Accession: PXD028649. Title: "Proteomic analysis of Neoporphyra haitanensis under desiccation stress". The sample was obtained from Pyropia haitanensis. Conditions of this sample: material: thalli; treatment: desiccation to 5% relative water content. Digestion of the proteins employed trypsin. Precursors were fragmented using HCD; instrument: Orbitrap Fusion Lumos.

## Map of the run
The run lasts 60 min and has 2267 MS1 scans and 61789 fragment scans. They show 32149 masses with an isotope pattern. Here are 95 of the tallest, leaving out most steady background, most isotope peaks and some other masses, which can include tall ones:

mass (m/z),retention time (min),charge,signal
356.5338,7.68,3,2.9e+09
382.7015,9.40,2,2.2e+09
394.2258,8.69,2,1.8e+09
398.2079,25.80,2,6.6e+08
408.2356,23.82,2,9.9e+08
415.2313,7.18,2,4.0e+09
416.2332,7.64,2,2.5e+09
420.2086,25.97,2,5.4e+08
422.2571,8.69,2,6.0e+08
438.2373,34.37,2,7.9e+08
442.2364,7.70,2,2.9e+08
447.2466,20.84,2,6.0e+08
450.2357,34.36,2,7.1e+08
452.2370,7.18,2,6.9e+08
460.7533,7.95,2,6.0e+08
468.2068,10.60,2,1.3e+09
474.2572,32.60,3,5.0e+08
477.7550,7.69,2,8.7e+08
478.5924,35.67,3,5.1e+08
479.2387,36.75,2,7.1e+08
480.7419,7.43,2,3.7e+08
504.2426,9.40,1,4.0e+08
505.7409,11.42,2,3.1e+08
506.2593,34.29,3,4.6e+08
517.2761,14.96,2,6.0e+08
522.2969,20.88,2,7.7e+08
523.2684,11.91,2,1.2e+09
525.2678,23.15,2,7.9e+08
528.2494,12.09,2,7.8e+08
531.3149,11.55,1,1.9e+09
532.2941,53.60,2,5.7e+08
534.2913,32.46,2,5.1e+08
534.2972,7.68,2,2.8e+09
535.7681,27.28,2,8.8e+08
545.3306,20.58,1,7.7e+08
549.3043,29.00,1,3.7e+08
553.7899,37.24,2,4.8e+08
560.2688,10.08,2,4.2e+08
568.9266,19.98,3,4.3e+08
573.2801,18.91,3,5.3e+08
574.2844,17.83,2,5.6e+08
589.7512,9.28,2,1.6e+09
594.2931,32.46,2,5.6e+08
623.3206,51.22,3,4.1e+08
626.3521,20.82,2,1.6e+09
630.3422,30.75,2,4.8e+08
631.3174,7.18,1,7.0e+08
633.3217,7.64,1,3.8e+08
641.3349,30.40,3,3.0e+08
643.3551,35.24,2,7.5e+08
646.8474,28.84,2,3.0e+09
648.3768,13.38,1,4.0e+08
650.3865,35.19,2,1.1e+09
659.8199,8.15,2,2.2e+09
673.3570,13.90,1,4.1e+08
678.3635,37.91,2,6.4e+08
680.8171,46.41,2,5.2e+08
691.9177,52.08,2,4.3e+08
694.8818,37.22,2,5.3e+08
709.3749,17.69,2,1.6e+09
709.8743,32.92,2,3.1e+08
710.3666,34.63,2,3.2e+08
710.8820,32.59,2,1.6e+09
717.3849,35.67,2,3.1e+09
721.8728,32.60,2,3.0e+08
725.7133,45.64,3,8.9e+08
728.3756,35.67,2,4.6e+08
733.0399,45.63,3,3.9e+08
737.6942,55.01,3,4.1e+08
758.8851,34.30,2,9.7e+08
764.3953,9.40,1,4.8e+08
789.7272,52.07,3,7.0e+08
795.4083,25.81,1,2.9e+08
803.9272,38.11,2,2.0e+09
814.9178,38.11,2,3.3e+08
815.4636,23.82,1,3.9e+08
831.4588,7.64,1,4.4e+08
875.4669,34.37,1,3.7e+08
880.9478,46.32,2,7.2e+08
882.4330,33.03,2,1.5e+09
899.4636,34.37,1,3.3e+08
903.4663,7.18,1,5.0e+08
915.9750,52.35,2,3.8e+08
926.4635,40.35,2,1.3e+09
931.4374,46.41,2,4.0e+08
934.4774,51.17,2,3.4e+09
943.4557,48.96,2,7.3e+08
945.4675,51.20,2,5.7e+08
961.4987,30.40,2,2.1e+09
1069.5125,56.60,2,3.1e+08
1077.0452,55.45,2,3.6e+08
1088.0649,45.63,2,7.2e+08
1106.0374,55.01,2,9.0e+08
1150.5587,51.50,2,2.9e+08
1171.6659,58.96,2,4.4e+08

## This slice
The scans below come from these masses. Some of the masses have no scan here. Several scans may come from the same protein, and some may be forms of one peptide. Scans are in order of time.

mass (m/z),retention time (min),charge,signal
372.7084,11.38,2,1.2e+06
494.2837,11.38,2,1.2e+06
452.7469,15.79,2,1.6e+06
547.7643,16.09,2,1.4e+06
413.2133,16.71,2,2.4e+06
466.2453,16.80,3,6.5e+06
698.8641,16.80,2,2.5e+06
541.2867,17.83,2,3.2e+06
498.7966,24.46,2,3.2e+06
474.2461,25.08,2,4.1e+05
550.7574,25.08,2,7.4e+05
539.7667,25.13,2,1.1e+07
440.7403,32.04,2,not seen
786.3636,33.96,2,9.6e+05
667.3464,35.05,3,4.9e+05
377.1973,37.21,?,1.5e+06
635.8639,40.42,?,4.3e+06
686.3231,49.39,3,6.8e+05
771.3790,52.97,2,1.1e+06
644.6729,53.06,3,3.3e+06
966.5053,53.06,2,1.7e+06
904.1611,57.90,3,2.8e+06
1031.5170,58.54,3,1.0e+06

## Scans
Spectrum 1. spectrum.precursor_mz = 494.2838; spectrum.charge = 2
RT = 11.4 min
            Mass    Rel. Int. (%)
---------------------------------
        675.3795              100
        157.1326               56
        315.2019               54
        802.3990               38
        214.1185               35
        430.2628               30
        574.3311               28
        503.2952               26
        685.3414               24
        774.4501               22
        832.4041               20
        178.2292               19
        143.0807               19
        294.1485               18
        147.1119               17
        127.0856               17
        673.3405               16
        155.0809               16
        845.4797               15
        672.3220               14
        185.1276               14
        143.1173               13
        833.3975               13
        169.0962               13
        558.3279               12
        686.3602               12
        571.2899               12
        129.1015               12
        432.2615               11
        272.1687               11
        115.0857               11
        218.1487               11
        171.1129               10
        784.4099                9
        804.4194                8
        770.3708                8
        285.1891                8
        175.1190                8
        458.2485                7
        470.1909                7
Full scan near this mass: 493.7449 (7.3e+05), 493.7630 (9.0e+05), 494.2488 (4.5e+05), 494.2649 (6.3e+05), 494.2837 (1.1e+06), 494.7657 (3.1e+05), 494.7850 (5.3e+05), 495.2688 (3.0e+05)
Suggested sequence: AAAVTAATVGR [very high]
From: Uncharacterized protein (I4F81_012427, A0ACC3CIG7, Pyropia yezoensis)
Fragment ions:
- a2, 115.0857
- b2, 143.0807
- y1, 175.1190
- b3, 214.1185
- y4, 432.2615
- y5, 503.2952
- y6, 574.3311
- y7, 675.3795
- y8, 774.4501
- y9, 845.4797

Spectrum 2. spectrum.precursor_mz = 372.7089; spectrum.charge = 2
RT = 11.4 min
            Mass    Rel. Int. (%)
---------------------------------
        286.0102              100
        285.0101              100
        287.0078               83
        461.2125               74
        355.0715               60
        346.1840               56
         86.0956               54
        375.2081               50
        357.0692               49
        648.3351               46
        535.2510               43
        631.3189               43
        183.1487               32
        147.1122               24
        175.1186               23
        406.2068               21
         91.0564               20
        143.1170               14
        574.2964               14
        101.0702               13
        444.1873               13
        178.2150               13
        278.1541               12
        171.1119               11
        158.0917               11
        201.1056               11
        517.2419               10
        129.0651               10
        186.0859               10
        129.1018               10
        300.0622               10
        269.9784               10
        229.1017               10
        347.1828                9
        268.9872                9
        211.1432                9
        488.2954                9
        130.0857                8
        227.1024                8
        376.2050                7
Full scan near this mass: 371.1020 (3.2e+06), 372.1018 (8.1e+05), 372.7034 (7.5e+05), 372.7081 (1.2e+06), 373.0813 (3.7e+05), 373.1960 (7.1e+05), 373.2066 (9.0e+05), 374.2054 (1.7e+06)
Suggested sequence: AGQIPMK [high]
From: Uncharacterized protein (I4F81_000129, A0ACC3BIB0, Pyropia yezoensis)
Fragment ions:
- immonium L/I, 86.0956
- a2, 101.0702
- b2, 129.0651
- y1-18, 129.1018
- y1-17, 130.0857
- y1, 147.1122
- y2, 278.1541
- y3, 375.2081
- y4, 488.2954

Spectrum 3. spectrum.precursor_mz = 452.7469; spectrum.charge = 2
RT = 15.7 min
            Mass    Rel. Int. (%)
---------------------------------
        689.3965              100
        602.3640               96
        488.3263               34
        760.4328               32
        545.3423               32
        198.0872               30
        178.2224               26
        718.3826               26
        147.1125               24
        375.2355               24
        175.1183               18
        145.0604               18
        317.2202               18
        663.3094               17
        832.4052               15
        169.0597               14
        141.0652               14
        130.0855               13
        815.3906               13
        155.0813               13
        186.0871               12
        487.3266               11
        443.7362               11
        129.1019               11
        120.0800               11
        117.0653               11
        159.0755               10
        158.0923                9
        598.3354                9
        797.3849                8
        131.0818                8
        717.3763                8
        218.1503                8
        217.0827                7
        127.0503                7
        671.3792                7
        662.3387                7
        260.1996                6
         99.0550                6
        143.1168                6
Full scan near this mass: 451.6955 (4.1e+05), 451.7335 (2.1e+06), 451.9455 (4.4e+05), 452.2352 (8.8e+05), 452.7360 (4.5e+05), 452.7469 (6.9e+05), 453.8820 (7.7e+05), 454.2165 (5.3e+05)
Suggested sequence: GSASGGLSLR [very high]
From: Uncharacterized protein (I4F81_002785, A0ACC3BS05, Pyropia yezoensis)
Fragment ions:
- a2, 117.0653
- b2-18, 127.0503
- int(SA-28), 131.0818
- int(SA-18), 141.0652
- b2, 145.0604
- y1-17, 158.0923
- int(SA), 159.0755
- y1, 175.1183
- b3-18, 198.0872
- y3, 375.2355
- y5, 545.3423
- y6, 602.3640
- y7-18, 671.3792
- y7, 689.3965
- y8, 760.4328

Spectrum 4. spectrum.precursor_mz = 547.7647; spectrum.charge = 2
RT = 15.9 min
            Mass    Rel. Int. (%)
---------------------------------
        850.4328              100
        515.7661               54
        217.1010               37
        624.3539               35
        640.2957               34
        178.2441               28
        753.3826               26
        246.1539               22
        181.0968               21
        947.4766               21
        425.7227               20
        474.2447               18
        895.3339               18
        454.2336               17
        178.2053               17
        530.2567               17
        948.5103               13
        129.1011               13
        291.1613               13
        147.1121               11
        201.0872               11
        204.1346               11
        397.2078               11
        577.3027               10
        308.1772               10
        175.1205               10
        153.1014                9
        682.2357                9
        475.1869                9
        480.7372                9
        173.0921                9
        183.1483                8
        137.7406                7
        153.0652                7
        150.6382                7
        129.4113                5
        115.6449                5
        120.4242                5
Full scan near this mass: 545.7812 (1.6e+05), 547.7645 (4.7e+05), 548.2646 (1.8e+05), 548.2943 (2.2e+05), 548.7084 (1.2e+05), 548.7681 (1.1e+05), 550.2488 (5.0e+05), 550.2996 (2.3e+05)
Suggested sequence: M[Oxidation]PPLADYSGK [very high]
From: Uncharacterized protein (I4F81_009611, A0ACC3CBD7, Pyropia yezoensis)
Fragment ions:
- y1-18, 129.1011
- y1, 147.1121
- b2-64, 181.0968
- y2, 204.1346
- a2, 217.1010
- y3, 291.1613
- int(PLAD), 397.2078
- y8^2+, 425.7227
- y4, 454.2336
- y9^2+, 474.2447
- p-64^2+, 515.7661
- b6-64, 577.3027
- y6, 640.2957
- y7, 753.3826
- y8, 850.4328
- y9, 947.4766

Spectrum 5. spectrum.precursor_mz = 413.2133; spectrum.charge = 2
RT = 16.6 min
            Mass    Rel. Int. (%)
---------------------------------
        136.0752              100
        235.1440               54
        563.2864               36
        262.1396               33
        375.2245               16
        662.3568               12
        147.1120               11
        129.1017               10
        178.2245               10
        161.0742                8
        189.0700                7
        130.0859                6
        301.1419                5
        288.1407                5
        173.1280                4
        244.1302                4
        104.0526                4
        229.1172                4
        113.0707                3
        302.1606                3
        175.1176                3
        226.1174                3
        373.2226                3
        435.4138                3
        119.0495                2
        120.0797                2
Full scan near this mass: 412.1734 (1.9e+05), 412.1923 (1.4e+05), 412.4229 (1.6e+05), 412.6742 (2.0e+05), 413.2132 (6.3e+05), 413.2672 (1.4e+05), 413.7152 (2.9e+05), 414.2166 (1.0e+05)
Suggested sequence: YVGMIDK [very high]
From: Uncharacterized protein (I4F81_009579, A0ACC3CAV0, Pyropia yezoensis)
Fragment ions:
- immonium M, 104.0526
- y1-18, 129.1017
- y1-17, 130.0859
- immonium Y, 136.0752
- y1, 147.1120
- int(GM-28), 161.0742
- int(GM), 189.0700
- int(ID), 229.1172
- a2, 235.1440
- y2-18, 244.1302
- y2, 262.1396
- int(VGM), 288.1407
- y3, 375.2245
- y5, 563.2864
- y6, 662.3568

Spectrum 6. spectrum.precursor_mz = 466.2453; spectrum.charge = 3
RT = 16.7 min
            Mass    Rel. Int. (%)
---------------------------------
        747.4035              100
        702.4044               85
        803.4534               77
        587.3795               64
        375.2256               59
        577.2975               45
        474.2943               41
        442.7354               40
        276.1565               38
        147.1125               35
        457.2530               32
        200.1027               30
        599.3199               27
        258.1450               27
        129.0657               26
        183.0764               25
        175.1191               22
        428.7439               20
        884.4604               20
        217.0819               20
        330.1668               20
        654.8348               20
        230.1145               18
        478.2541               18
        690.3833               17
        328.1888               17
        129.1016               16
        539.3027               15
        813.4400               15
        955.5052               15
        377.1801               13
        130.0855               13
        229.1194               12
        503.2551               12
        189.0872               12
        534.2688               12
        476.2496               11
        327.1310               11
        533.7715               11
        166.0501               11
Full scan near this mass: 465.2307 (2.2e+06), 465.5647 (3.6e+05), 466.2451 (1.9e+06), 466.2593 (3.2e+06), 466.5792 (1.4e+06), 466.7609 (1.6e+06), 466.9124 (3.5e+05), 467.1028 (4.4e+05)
Suggested sequence: AQLEAHGITVSDR [very high]
From: Uncharacterized protein (I4F81_009977, A0ACC3CBZ5, Pyropia yezoensis)
Fragment ions:
- y1, 175.1191
- b2-17, 183.0764
- b2, 200.1027
- y4-17^2+, 230.1145
- y3, 377.1801
- y8^2+, 442.7354
- y4, 476.2496
- y9^2+, 478.2541
- y10-18^2+, 533.7715
- y10-18^2+ 13C, 534.2688
- y5, 577.2975
- y11^2+, 599.3199
- y12-17^2+, 654.8348
- y6, 690.3833
- y7, 747.4035
- y8, 884.4604
- y9, 955.5052

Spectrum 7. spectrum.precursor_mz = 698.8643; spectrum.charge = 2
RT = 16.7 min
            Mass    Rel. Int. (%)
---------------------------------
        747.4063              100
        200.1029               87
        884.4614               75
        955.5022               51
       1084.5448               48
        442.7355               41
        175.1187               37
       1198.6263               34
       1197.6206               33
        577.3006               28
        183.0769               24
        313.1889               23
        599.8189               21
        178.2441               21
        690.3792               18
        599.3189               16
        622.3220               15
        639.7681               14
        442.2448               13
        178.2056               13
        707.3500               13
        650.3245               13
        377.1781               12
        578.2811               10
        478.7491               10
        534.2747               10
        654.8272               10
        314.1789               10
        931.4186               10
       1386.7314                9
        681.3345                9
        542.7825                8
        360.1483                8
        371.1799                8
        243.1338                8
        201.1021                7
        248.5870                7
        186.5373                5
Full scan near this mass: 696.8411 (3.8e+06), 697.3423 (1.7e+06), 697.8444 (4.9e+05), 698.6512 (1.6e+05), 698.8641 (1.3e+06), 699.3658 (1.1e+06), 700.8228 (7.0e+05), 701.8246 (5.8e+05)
The same neutral mass as scan 6, in a different charge state and at about the same time. Shared peaks include that scan's y3, y5, y6, y7, y8, y8^2+, y9 and y11^2+.
Suggested sequence: AQLEAHGITVSDR [very high]
From: Uncharacterized protein (I4F81_009977, A0ACC3CBZ5, Pyropia yezoensis)
Fragment ions:
- y1, 175.1187
- b2-17, 183.0769
- b2, 200.1029
- int(LE), 243.1338
- b3, 313.1889
- y3-17, 360.1483
- y3, 377.1781
- y8^2+, 442.7355
- y10^2+, 542.7825
- y5, 577.3006
- y11^2+, 599.3189
- y11^2+ 13C, 599.8189
- b6, 650.3245
- y12-17^2+, 654.8272
- y6, 690.3792
- b7, 707.3500
- y7, 747.4063
- y8, 884.4614
- y9, 955.5022
- y10, 1084.5448
- y11, 1197.6206
- y11 13C, 1198.6263

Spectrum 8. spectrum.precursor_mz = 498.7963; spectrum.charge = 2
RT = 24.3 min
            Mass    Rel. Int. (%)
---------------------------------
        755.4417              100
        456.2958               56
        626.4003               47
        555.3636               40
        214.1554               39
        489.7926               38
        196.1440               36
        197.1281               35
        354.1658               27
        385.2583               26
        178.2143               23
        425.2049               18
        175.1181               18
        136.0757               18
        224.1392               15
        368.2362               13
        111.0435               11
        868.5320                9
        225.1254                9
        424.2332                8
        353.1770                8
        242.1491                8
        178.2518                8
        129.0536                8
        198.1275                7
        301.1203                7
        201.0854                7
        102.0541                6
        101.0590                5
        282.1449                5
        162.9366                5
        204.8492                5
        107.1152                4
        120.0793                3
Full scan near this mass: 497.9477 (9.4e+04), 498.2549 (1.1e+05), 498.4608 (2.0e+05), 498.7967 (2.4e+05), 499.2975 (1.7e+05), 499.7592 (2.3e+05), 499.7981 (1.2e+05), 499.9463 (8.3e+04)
Suggested sequence: QIEAVAPLR [very high]
From: Uncharacterized protein (I4F81_002949, A0ACC3BRK1, Pyropia yezoensis)
Fragment ions:
- immonium E, 102.0541
- y1, 175.1181
- a2, 214.1554
- b2-18, 224.1392
- b2-17, 225.1254
- b2, 242.1491
- b3-18, 353.1770
- b3-17, 354.1658
- y3-17, 368.2362
- y3, 385.2583
- b4-17, 425.2049
- y4, 456.2958
- p-18^2+, 489.7926
- y5, 555.3636
- y6, 626.4003
- y7, 755.4417
- y8, 868.5320

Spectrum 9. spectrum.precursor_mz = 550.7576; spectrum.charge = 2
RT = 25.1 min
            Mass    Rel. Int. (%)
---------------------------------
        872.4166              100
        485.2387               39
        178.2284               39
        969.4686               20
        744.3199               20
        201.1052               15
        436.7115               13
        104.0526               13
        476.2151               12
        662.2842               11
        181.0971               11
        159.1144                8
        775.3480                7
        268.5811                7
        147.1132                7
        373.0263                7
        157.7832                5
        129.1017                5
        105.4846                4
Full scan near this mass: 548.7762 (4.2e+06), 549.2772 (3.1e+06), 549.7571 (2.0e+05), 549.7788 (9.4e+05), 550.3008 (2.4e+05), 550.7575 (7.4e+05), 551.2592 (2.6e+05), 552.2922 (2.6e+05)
Suggested sequence: MPPLADYSGK and a sodium ion in place of a proton (+21.982 Da), position not fixed by the fragments [high]
From: Uncharacterized protein (I4F81_009611, A0ACC3CBD7, Pyropia yezoensis)
Fragment ions:
- immonium M, 104.0526
- y1-18, 129.1017
- y1, 147.1132
- a2, 201.1052
- y8^2+, 436.7115
- y9^2+, 485.2387
- y6, 662.2842
- y8, 872.4166
- y9, 969.4686

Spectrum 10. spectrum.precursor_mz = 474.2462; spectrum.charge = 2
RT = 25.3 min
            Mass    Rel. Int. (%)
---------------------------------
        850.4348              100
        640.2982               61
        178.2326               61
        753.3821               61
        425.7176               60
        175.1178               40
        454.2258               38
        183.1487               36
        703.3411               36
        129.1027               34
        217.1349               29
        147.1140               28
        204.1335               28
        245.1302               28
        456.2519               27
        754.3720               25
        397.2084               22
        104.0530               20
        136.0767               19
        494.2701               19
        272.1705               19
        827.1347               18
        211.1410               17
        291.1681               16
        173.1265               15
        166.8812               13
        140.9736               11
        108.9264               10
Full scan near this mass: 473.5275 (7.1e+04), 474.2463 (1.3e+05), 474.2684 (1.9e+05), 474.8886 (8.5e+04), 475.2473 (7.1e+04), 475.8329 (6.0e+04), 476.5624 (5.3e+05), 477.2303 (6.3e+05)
Against scan 4, the neutral mass is about 147.04 Da lighter. Recurring here: scan 4's y1, y2, y3, y4, y6, y7, y8 and y8^2+.
Suggested sequence: PPLADYSGK [very high]
From: Uncharacterized protein (I4F81_009611, A0ACC3CBD7, Pyropia yezoensis)
Fragment ions:
- y1-18, 129.1027
- immonium Y, 136.0767
- y1, 147.1140
- y2, 204.1335
- y3, 291.1681
- int(PLAD), 397.2084
- y8^2+, 425.7176
- y4, 454.2258
- b5, 494.2701
- y6, 640.2982
- y7, 753.3821
- y8, 850.4348

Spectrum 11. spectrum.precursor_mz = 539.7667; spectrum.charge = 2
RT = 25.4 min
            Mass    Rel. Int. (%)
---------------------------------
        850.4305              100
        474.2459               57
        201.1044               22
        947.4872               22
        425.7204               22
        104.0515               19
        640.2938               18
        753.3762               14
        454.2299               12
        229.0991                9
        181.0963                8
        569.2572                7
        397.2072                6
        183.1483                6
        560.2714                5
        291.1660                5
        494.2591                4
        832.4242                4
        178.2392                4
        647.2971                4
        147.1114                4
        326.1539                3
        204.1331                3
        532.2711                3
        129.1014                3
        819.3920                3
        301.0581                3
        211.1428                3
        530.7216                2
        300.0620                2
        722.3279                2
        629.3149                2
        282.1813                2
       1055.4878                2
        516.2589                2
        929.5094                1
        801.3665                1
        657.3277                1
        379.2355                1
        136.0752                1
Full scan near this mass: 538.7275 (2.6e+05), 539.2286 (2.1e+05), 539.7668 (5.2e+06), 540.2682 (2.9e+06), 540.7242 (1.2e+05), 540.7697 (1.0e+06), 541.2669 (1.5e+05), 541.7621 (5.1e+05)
Against scan 4, this peptide measures about 16.00 Da lighter. Shared peaks include scan 4's y3, y4, y6, y7, y8, y8^2+, y9 and y9^2+.
Suggested sequence: MPPLADYSGK [very high]
From: Uncharacterized protein (I4F81_009611, A0ACC3CBD7, Pyropia yezoensis)
Fragment ions:
- immonium M, 104.0515
- y1-18, 129.1014
- immonium Y, 136.0752
- y1, 147.1114
- int(PL-28), 183.1483
- a2, 201.1044
- y2, 204.1331
- int(PL), 211.1428
- b2, 229.0991
- int(PLA), 282.1813
- y3, 291.1660
- b3, 326.1539
- int(PPLA), 379.2355
- int(PLAD), 397.2072
- y8^2+, 425.7204
- y4, 454.2299
- y9^2+, 474.2459
- int(PPLAD), 494.2591
- int(PLADY), 560.2714
- y5, 569.2572
- y6, 640.2938
- int(PPLADY), 657.3277
- y7, 753.3762
- y8-18, 832.4242
- y8, 850.4305
- y9, 947.4872

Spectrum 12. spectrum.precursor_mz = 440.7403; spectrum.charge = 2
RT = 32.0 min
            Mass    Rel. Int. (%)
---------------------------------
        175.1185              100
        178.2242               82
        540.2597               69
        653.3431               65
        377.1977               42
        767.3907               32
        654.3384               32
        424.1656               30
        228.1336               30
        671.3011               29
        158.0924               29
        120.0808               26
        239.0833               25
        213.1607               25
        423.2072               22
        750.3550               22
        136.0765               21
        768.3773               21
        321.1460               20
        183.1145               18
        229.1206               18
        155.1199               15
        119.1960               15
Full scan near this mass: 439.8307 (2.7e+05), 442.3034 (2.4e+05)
Suggested sequence: LNLYAMR [high]
From: Uncharacterized protein (I4F81_006585, A0ACC3C138, Pyropia yezoensis)
Fragment ions:
- immonium Y, 136.0765
- y1-17, 158.0924
- y1, 175.1185
- b2, 228.1336
- y3, 377.1977
- y4, 540.2597
- y5, 653.3431
- y6-17, 750.3550
- y6, 767.3907

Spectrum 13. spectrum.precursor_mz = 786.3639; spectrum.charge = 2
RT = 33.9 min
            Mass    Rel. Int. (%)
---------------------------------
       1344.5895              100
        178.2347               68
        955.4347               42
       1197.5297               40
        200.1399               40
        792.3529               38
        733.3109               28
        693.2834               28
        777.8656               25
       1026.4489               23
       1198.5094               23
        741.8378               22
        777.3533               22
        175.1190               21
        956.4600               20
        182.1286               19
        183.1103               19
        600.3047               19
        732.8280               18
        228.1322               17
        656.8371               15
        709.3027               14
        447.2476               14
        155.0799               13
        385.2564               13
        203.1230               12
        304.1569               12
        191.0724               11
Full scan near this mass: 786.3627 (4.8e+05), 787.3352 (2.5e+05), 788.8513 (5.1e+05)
Suggested sequence: QVFGNAYVMEEER [very high]
From: Uncharacterized protein (I4F81_000129, A0ACC3BIB0, Pyropia yezoensis)
Fragment ions:
- y1, 175.1190
- a2, 200.1399
- b2, 228.1322
- y2, 304.1569
- y5, 693.2834
- p-18^2+, 777.3533
- y6, 792.3529
- y7, 955.4347
- y8, 1026.4489
- y10, 1197.5297
- y11, 1344.5895

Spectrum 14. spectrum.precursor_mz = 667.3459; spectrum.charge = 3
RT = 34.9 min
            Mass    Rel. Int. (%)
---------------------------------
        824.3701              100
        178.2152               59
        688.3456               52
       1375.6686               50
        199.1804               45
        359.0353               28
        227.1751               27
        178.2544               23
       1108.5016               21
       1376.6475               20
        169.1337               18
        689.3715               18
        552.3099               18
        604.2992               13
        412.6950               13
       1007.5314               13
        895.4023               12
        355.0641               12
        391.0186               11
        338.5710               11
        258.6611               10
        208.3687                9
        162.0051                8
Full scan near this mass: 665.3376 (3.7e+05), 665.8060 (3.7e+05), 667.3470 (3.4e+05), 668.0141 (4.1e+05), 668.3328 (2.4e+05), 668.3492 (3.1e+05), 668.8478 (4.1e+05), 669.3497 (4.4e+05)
Suggested sequence: LLSDPVPGINAVPHDDNAR [low]
From: Uncharacterized protein (I4F81_002030, A0ACC3BNX4, Pyropia yezoensis), if the peptide is right
Fragment ions:
- a2, 199.1804
- b2, 227.1751
- int(PGINAV), 552.3099
- y13^2+, 688.3456
- y7, 824.3701
- y10, 1108.5016
- y13, 1375.6686

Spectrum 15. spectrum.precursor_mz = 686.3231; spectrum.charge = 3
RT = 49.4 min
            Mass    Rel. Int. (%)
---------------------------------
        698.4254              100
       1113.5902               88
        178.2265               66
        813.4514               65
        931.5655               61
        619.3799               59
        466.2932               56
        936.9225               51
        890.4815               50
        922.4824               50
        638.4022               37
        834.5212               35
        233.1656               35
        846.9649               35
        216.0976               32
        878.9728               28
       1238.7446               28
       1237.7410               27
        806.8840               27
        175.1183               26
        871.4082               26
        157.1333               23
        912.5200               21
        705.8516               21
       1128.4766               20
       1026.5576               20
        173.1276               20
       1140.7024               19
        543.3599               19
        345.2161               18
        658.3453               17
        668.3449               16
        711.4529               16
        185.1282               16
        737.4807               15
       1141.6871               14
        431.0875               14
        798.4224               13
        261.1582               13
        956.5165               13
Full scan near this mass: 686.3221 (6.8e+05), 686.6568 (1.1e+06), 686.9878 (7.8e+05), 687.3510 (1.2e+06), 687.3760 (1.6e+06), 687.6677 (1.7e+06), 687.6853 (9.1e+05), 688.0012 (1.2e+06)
Suggested sequence: ALMESDLGMMPNSDGVVIR + a sodium ion in place of a proton (+21.982 Da) (site open) [low]
From: Uncharacterized protein (I4F81_009579, A0ACC3CAV0, Pyropia yezoensis), if the peptide is right
Fragment ions:
- a2, 157.1333
- y1, 175.1183
- b2, 185.1282
- y5, 543.3599
- y15^2+, 806.8840
- y16^2+, 871.4082
- y17^2+, 936.9225
- y9, 956.5165

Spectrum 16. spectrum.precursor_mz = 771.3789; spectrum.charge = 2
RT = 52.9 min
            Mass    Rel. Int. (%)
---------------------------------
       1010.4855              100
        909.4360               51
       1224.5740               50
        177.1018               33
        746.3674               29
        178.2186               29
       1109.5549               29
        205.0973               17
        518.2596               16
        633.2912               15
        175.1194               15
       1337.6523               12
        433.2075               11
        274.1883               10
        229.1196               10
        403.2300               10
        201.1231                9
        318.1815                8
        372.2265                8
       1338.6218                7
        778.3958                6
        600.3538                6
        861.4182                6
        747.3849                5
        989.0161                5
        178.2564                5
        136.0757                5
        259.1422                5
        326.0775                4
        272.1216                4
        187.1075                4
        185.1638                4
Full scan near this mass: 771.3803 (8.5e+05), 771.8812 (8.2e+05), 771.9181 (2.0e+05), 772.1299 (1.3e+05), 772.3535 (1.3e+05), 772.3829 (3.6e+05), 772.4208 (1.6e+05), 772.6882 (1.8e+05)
Suggested sequence: GFLDVTYLDDEVR [very high]
From: Uncharacterized protein (I4F81_002076, A0ACC3BNJ4, Pyropia yezoensis)
Fragment ions:
- immonium Y, 136.0757
- y1, 175.1194
- a2, 177.1018
- int(VT), 201.1231
- b2, 205.0973
- int(LD), 229.1196
- y2, 274.1883
- b3, 318.1815
- y3, 403.2300
- b4, 433.2075
- y4, 518.2596
- y5, 633.2912
- y6, 746.3674
- y7, 909.4360
- y8, 1010.4855
- y9, 1109.5549
- y10, 1224.5740
- y11, 1337.6523

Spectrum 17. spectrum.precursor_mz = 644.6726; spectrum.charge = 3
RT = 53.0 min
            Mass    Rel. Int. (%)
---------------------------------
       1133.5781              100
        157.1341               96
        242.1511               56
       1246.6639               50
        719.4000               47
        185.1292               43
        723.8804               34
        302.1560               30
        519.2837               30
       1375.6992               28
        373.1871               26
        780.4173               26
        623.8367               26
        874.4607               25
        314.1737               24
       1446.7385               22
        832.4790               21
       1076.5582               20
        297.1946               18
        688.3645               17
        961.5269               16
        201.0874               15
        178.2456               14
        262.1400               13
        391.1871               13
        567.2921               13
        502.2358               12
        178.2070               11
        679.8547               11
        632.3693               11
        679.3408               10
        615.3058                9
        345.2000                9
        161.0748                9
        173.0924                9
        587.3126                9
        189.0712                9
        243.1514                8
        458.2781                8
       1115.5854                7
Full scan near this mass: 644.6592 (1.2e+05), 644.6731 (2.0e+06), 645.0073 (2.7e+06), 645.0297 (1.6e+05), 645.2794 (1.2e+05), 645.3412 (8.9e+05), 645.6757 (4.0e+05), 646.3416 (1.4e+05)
Suggested sequence: ALGMLAELGDEISIKEDK [very high]
From: Uncharacterized protein (I4F81_009977, A0ACC3CBZ5, Pyropia yezoensis)
Fragment ions:
- a2, 157.1341
- int(GM-28), 161.0748
- int(AE-28), 173.0924
- b2, 185.1292
- int(GM), 189.0712
- int(AE), 201.0874
- b3, 242.1511
- y2, 262.1400
- int(LGM), 302.1560
- int(LAE), 314.1737
- a4, 345.2000
- b4, 373.1871
- y3, 391.1871
- y4, 519.2837
- y10^2+, 567.2921
- y11^2+, 623.8367
- y5, 632.3693
- y12-18^2+, 679.3408
- y12-17^2+, 679.8547
- y12^2+, 688.3645
- y6, 719.4000
- y13^2+, 723.8804
- y14^2+, 780.4173
- y7, 832.4790
- y16^2+, 874.4607
- y8, 961.5269
- y9, 1076.5582
- y10-18, 1115.5854
- y10, 1133.5781
- y11, 1246.6639
- y12, 1375.6992
- y13, 1446.7385

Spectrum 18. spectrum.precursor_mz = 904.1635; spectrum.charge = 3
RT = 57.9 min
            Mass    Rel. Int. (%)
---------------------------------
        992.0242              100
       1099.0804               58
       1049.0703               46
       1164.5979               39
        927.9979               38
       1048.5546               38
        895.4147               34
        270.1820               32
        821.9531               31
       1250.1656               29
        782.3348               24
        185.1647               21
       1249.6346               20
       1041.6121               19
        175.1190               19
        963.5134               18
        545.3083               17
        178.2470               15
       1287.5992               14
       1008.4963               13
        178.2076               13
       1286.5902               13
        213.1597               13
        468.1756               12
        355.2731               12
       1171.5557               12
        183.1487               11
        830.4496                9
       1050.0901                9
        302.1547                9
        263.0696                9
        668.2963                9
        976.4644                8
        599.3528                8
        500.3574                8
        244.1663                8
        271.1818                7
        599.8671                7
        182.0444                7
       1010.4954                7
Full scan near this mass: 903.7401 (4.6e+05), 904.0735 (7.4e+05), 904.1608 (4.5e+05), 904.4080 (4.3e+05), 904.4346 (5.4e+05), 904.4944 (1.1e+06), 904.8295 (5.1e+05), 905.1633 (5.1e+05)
Suggested sequence: unassigned

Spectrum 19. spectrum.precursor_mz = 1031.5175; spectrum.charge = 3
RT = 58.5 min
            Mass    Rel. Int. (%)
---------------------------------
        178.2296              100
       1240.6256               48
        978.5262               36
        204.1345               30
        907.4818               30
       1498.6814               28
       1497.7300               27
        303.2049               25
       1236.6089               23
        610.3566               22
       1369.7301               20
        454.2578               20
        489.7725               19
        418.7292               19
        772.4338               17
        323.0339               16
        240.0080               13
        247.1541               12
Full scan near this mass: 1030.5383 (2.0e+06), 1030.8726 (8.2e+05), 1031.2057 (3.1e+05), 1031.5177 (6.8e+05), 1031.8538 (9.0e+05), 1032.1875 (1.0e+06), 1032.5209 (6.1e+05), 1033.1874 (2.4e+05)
Suggested sequence: TRPPEAIAAAFDAGQVDFGENYVQELVGK [high]
From: Uncharacterized protein (I4F81_010555, A0ACC3CDM9, Pyropia yezoensis)
Fragment ions:
- y2, 204.1345
- y3, 303.2049
- b8^2+, 418.7292
- b9^2+, 454.2578
- b10^2+, 489.7725
- b9, 907.4818
- b10, 978.5262
- b12, 1240.6256
- y13, 1497.7300

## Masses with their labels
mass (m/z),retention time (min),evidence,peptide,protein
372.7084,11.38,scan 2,AGQIPMK,Uncharacterized protein (A0ACC3BIB0)
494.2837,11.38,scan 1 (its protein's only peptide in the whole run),AAAVTAATVGR,Uncharacterized protein (A0ACC3CIG7) (rests on one peptide)
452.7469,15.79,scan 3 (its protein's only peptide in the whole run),GSASGGLSLR,Uncharacterized protein (A0ACC3BS05) (rests on one peptide)
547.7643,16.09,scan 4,M[Oxidation]PPLADYSGK,Uncharacterized protein (A0ACC3CBD7)
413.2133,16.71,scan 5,YVGMIDK,Uncharacterized protein (A0ACC3CAV0)
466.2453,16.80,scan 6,AQLEAHGITVSDR,Uncharacterized protein (A0ACC3CBZ5)
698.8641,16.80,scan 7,AQLEAHGITVSDR,Uncharacterized protein (A0ACC3CBZ5)
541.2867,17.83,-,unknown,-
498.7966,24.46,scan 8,QIEAVAPLR,Uncharacterized protein (A0ACC3BRK1)
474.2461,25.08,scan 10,PPLADYSGK,Uncharacterized protein (A0ACC3CBD7)
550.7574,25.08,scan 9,MPPLADYSGK with a sodium ion in place of a proton (+21.982 Da); the site is not settled,Uncharacterized protein (A0ACC3CBD7)
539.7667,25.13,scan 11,MPPLADYSGK,Uncharacterized protein (A0ACC3CBD7)
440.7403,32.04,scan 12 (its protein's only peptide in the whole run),LNLYAMR,Uncharacterized protein (A0ACC3C138) (rests on one peptide)
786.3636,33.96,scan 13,QVFGNAYVMEEER,Uncharacterized protein (A0ACC3BIB0)
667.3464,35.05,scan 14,LLSDPVPGINAVPHDDNAR (uncertain),"Uncharacterized protein (A0ACC3BNX4), if the peptide is right"
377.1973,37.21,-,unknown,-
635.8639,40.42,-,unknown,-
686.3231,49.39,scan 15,ALMESDLGMMPNSDGVVIR with a sodium ion in place of a proton (+21.982 Da); the site is not settled (only a guess),"Uncharacterized protein (A0ACC3CAV0), if the peptide is right"
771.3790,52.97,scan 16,GFLDVTYLDDEVR,Uncharacterized protein (A0ACC3BNJ4)
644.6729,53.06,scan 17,ALGMLAELGDEISIKEDK,Uncharacterized protein (A0ACC3CBZ5)
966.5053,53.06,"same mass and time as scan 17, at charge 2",ALGMLAELGDEISIKEDK,Uncharacterized protein (A0ACC3CBZ5)
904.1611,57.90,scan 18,unknown,-
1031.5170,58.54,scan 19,TRPPEAIAAAFDAGQVDFGENYVQELVGK,Uncharacterized protein (A0ACC3CDM9)

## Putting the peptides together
- Scans 2 and 13: 2 peptides of Uncharacterized protein (I4F81_000129, A0ACC3BIB0, Pyropia yezoensis). These scans cover residues 147-159 and 171-177 of its 423 residues.
- Scans 4, 9, 10 and 11: 2 peptides of Uncharacterized protein (I4F81_009611, A0ACC3CBD7, Pyropia yezoensis). These scans cover residues 114-123 of its 136 residues.
- Scans 6, 7 and 17: 2 peptides of Uncharacterized protein (I4F81_009977, A0ACC3CBZ5, Pyropia yezoensis). These scans cover residues 107-137 of its 137 residues.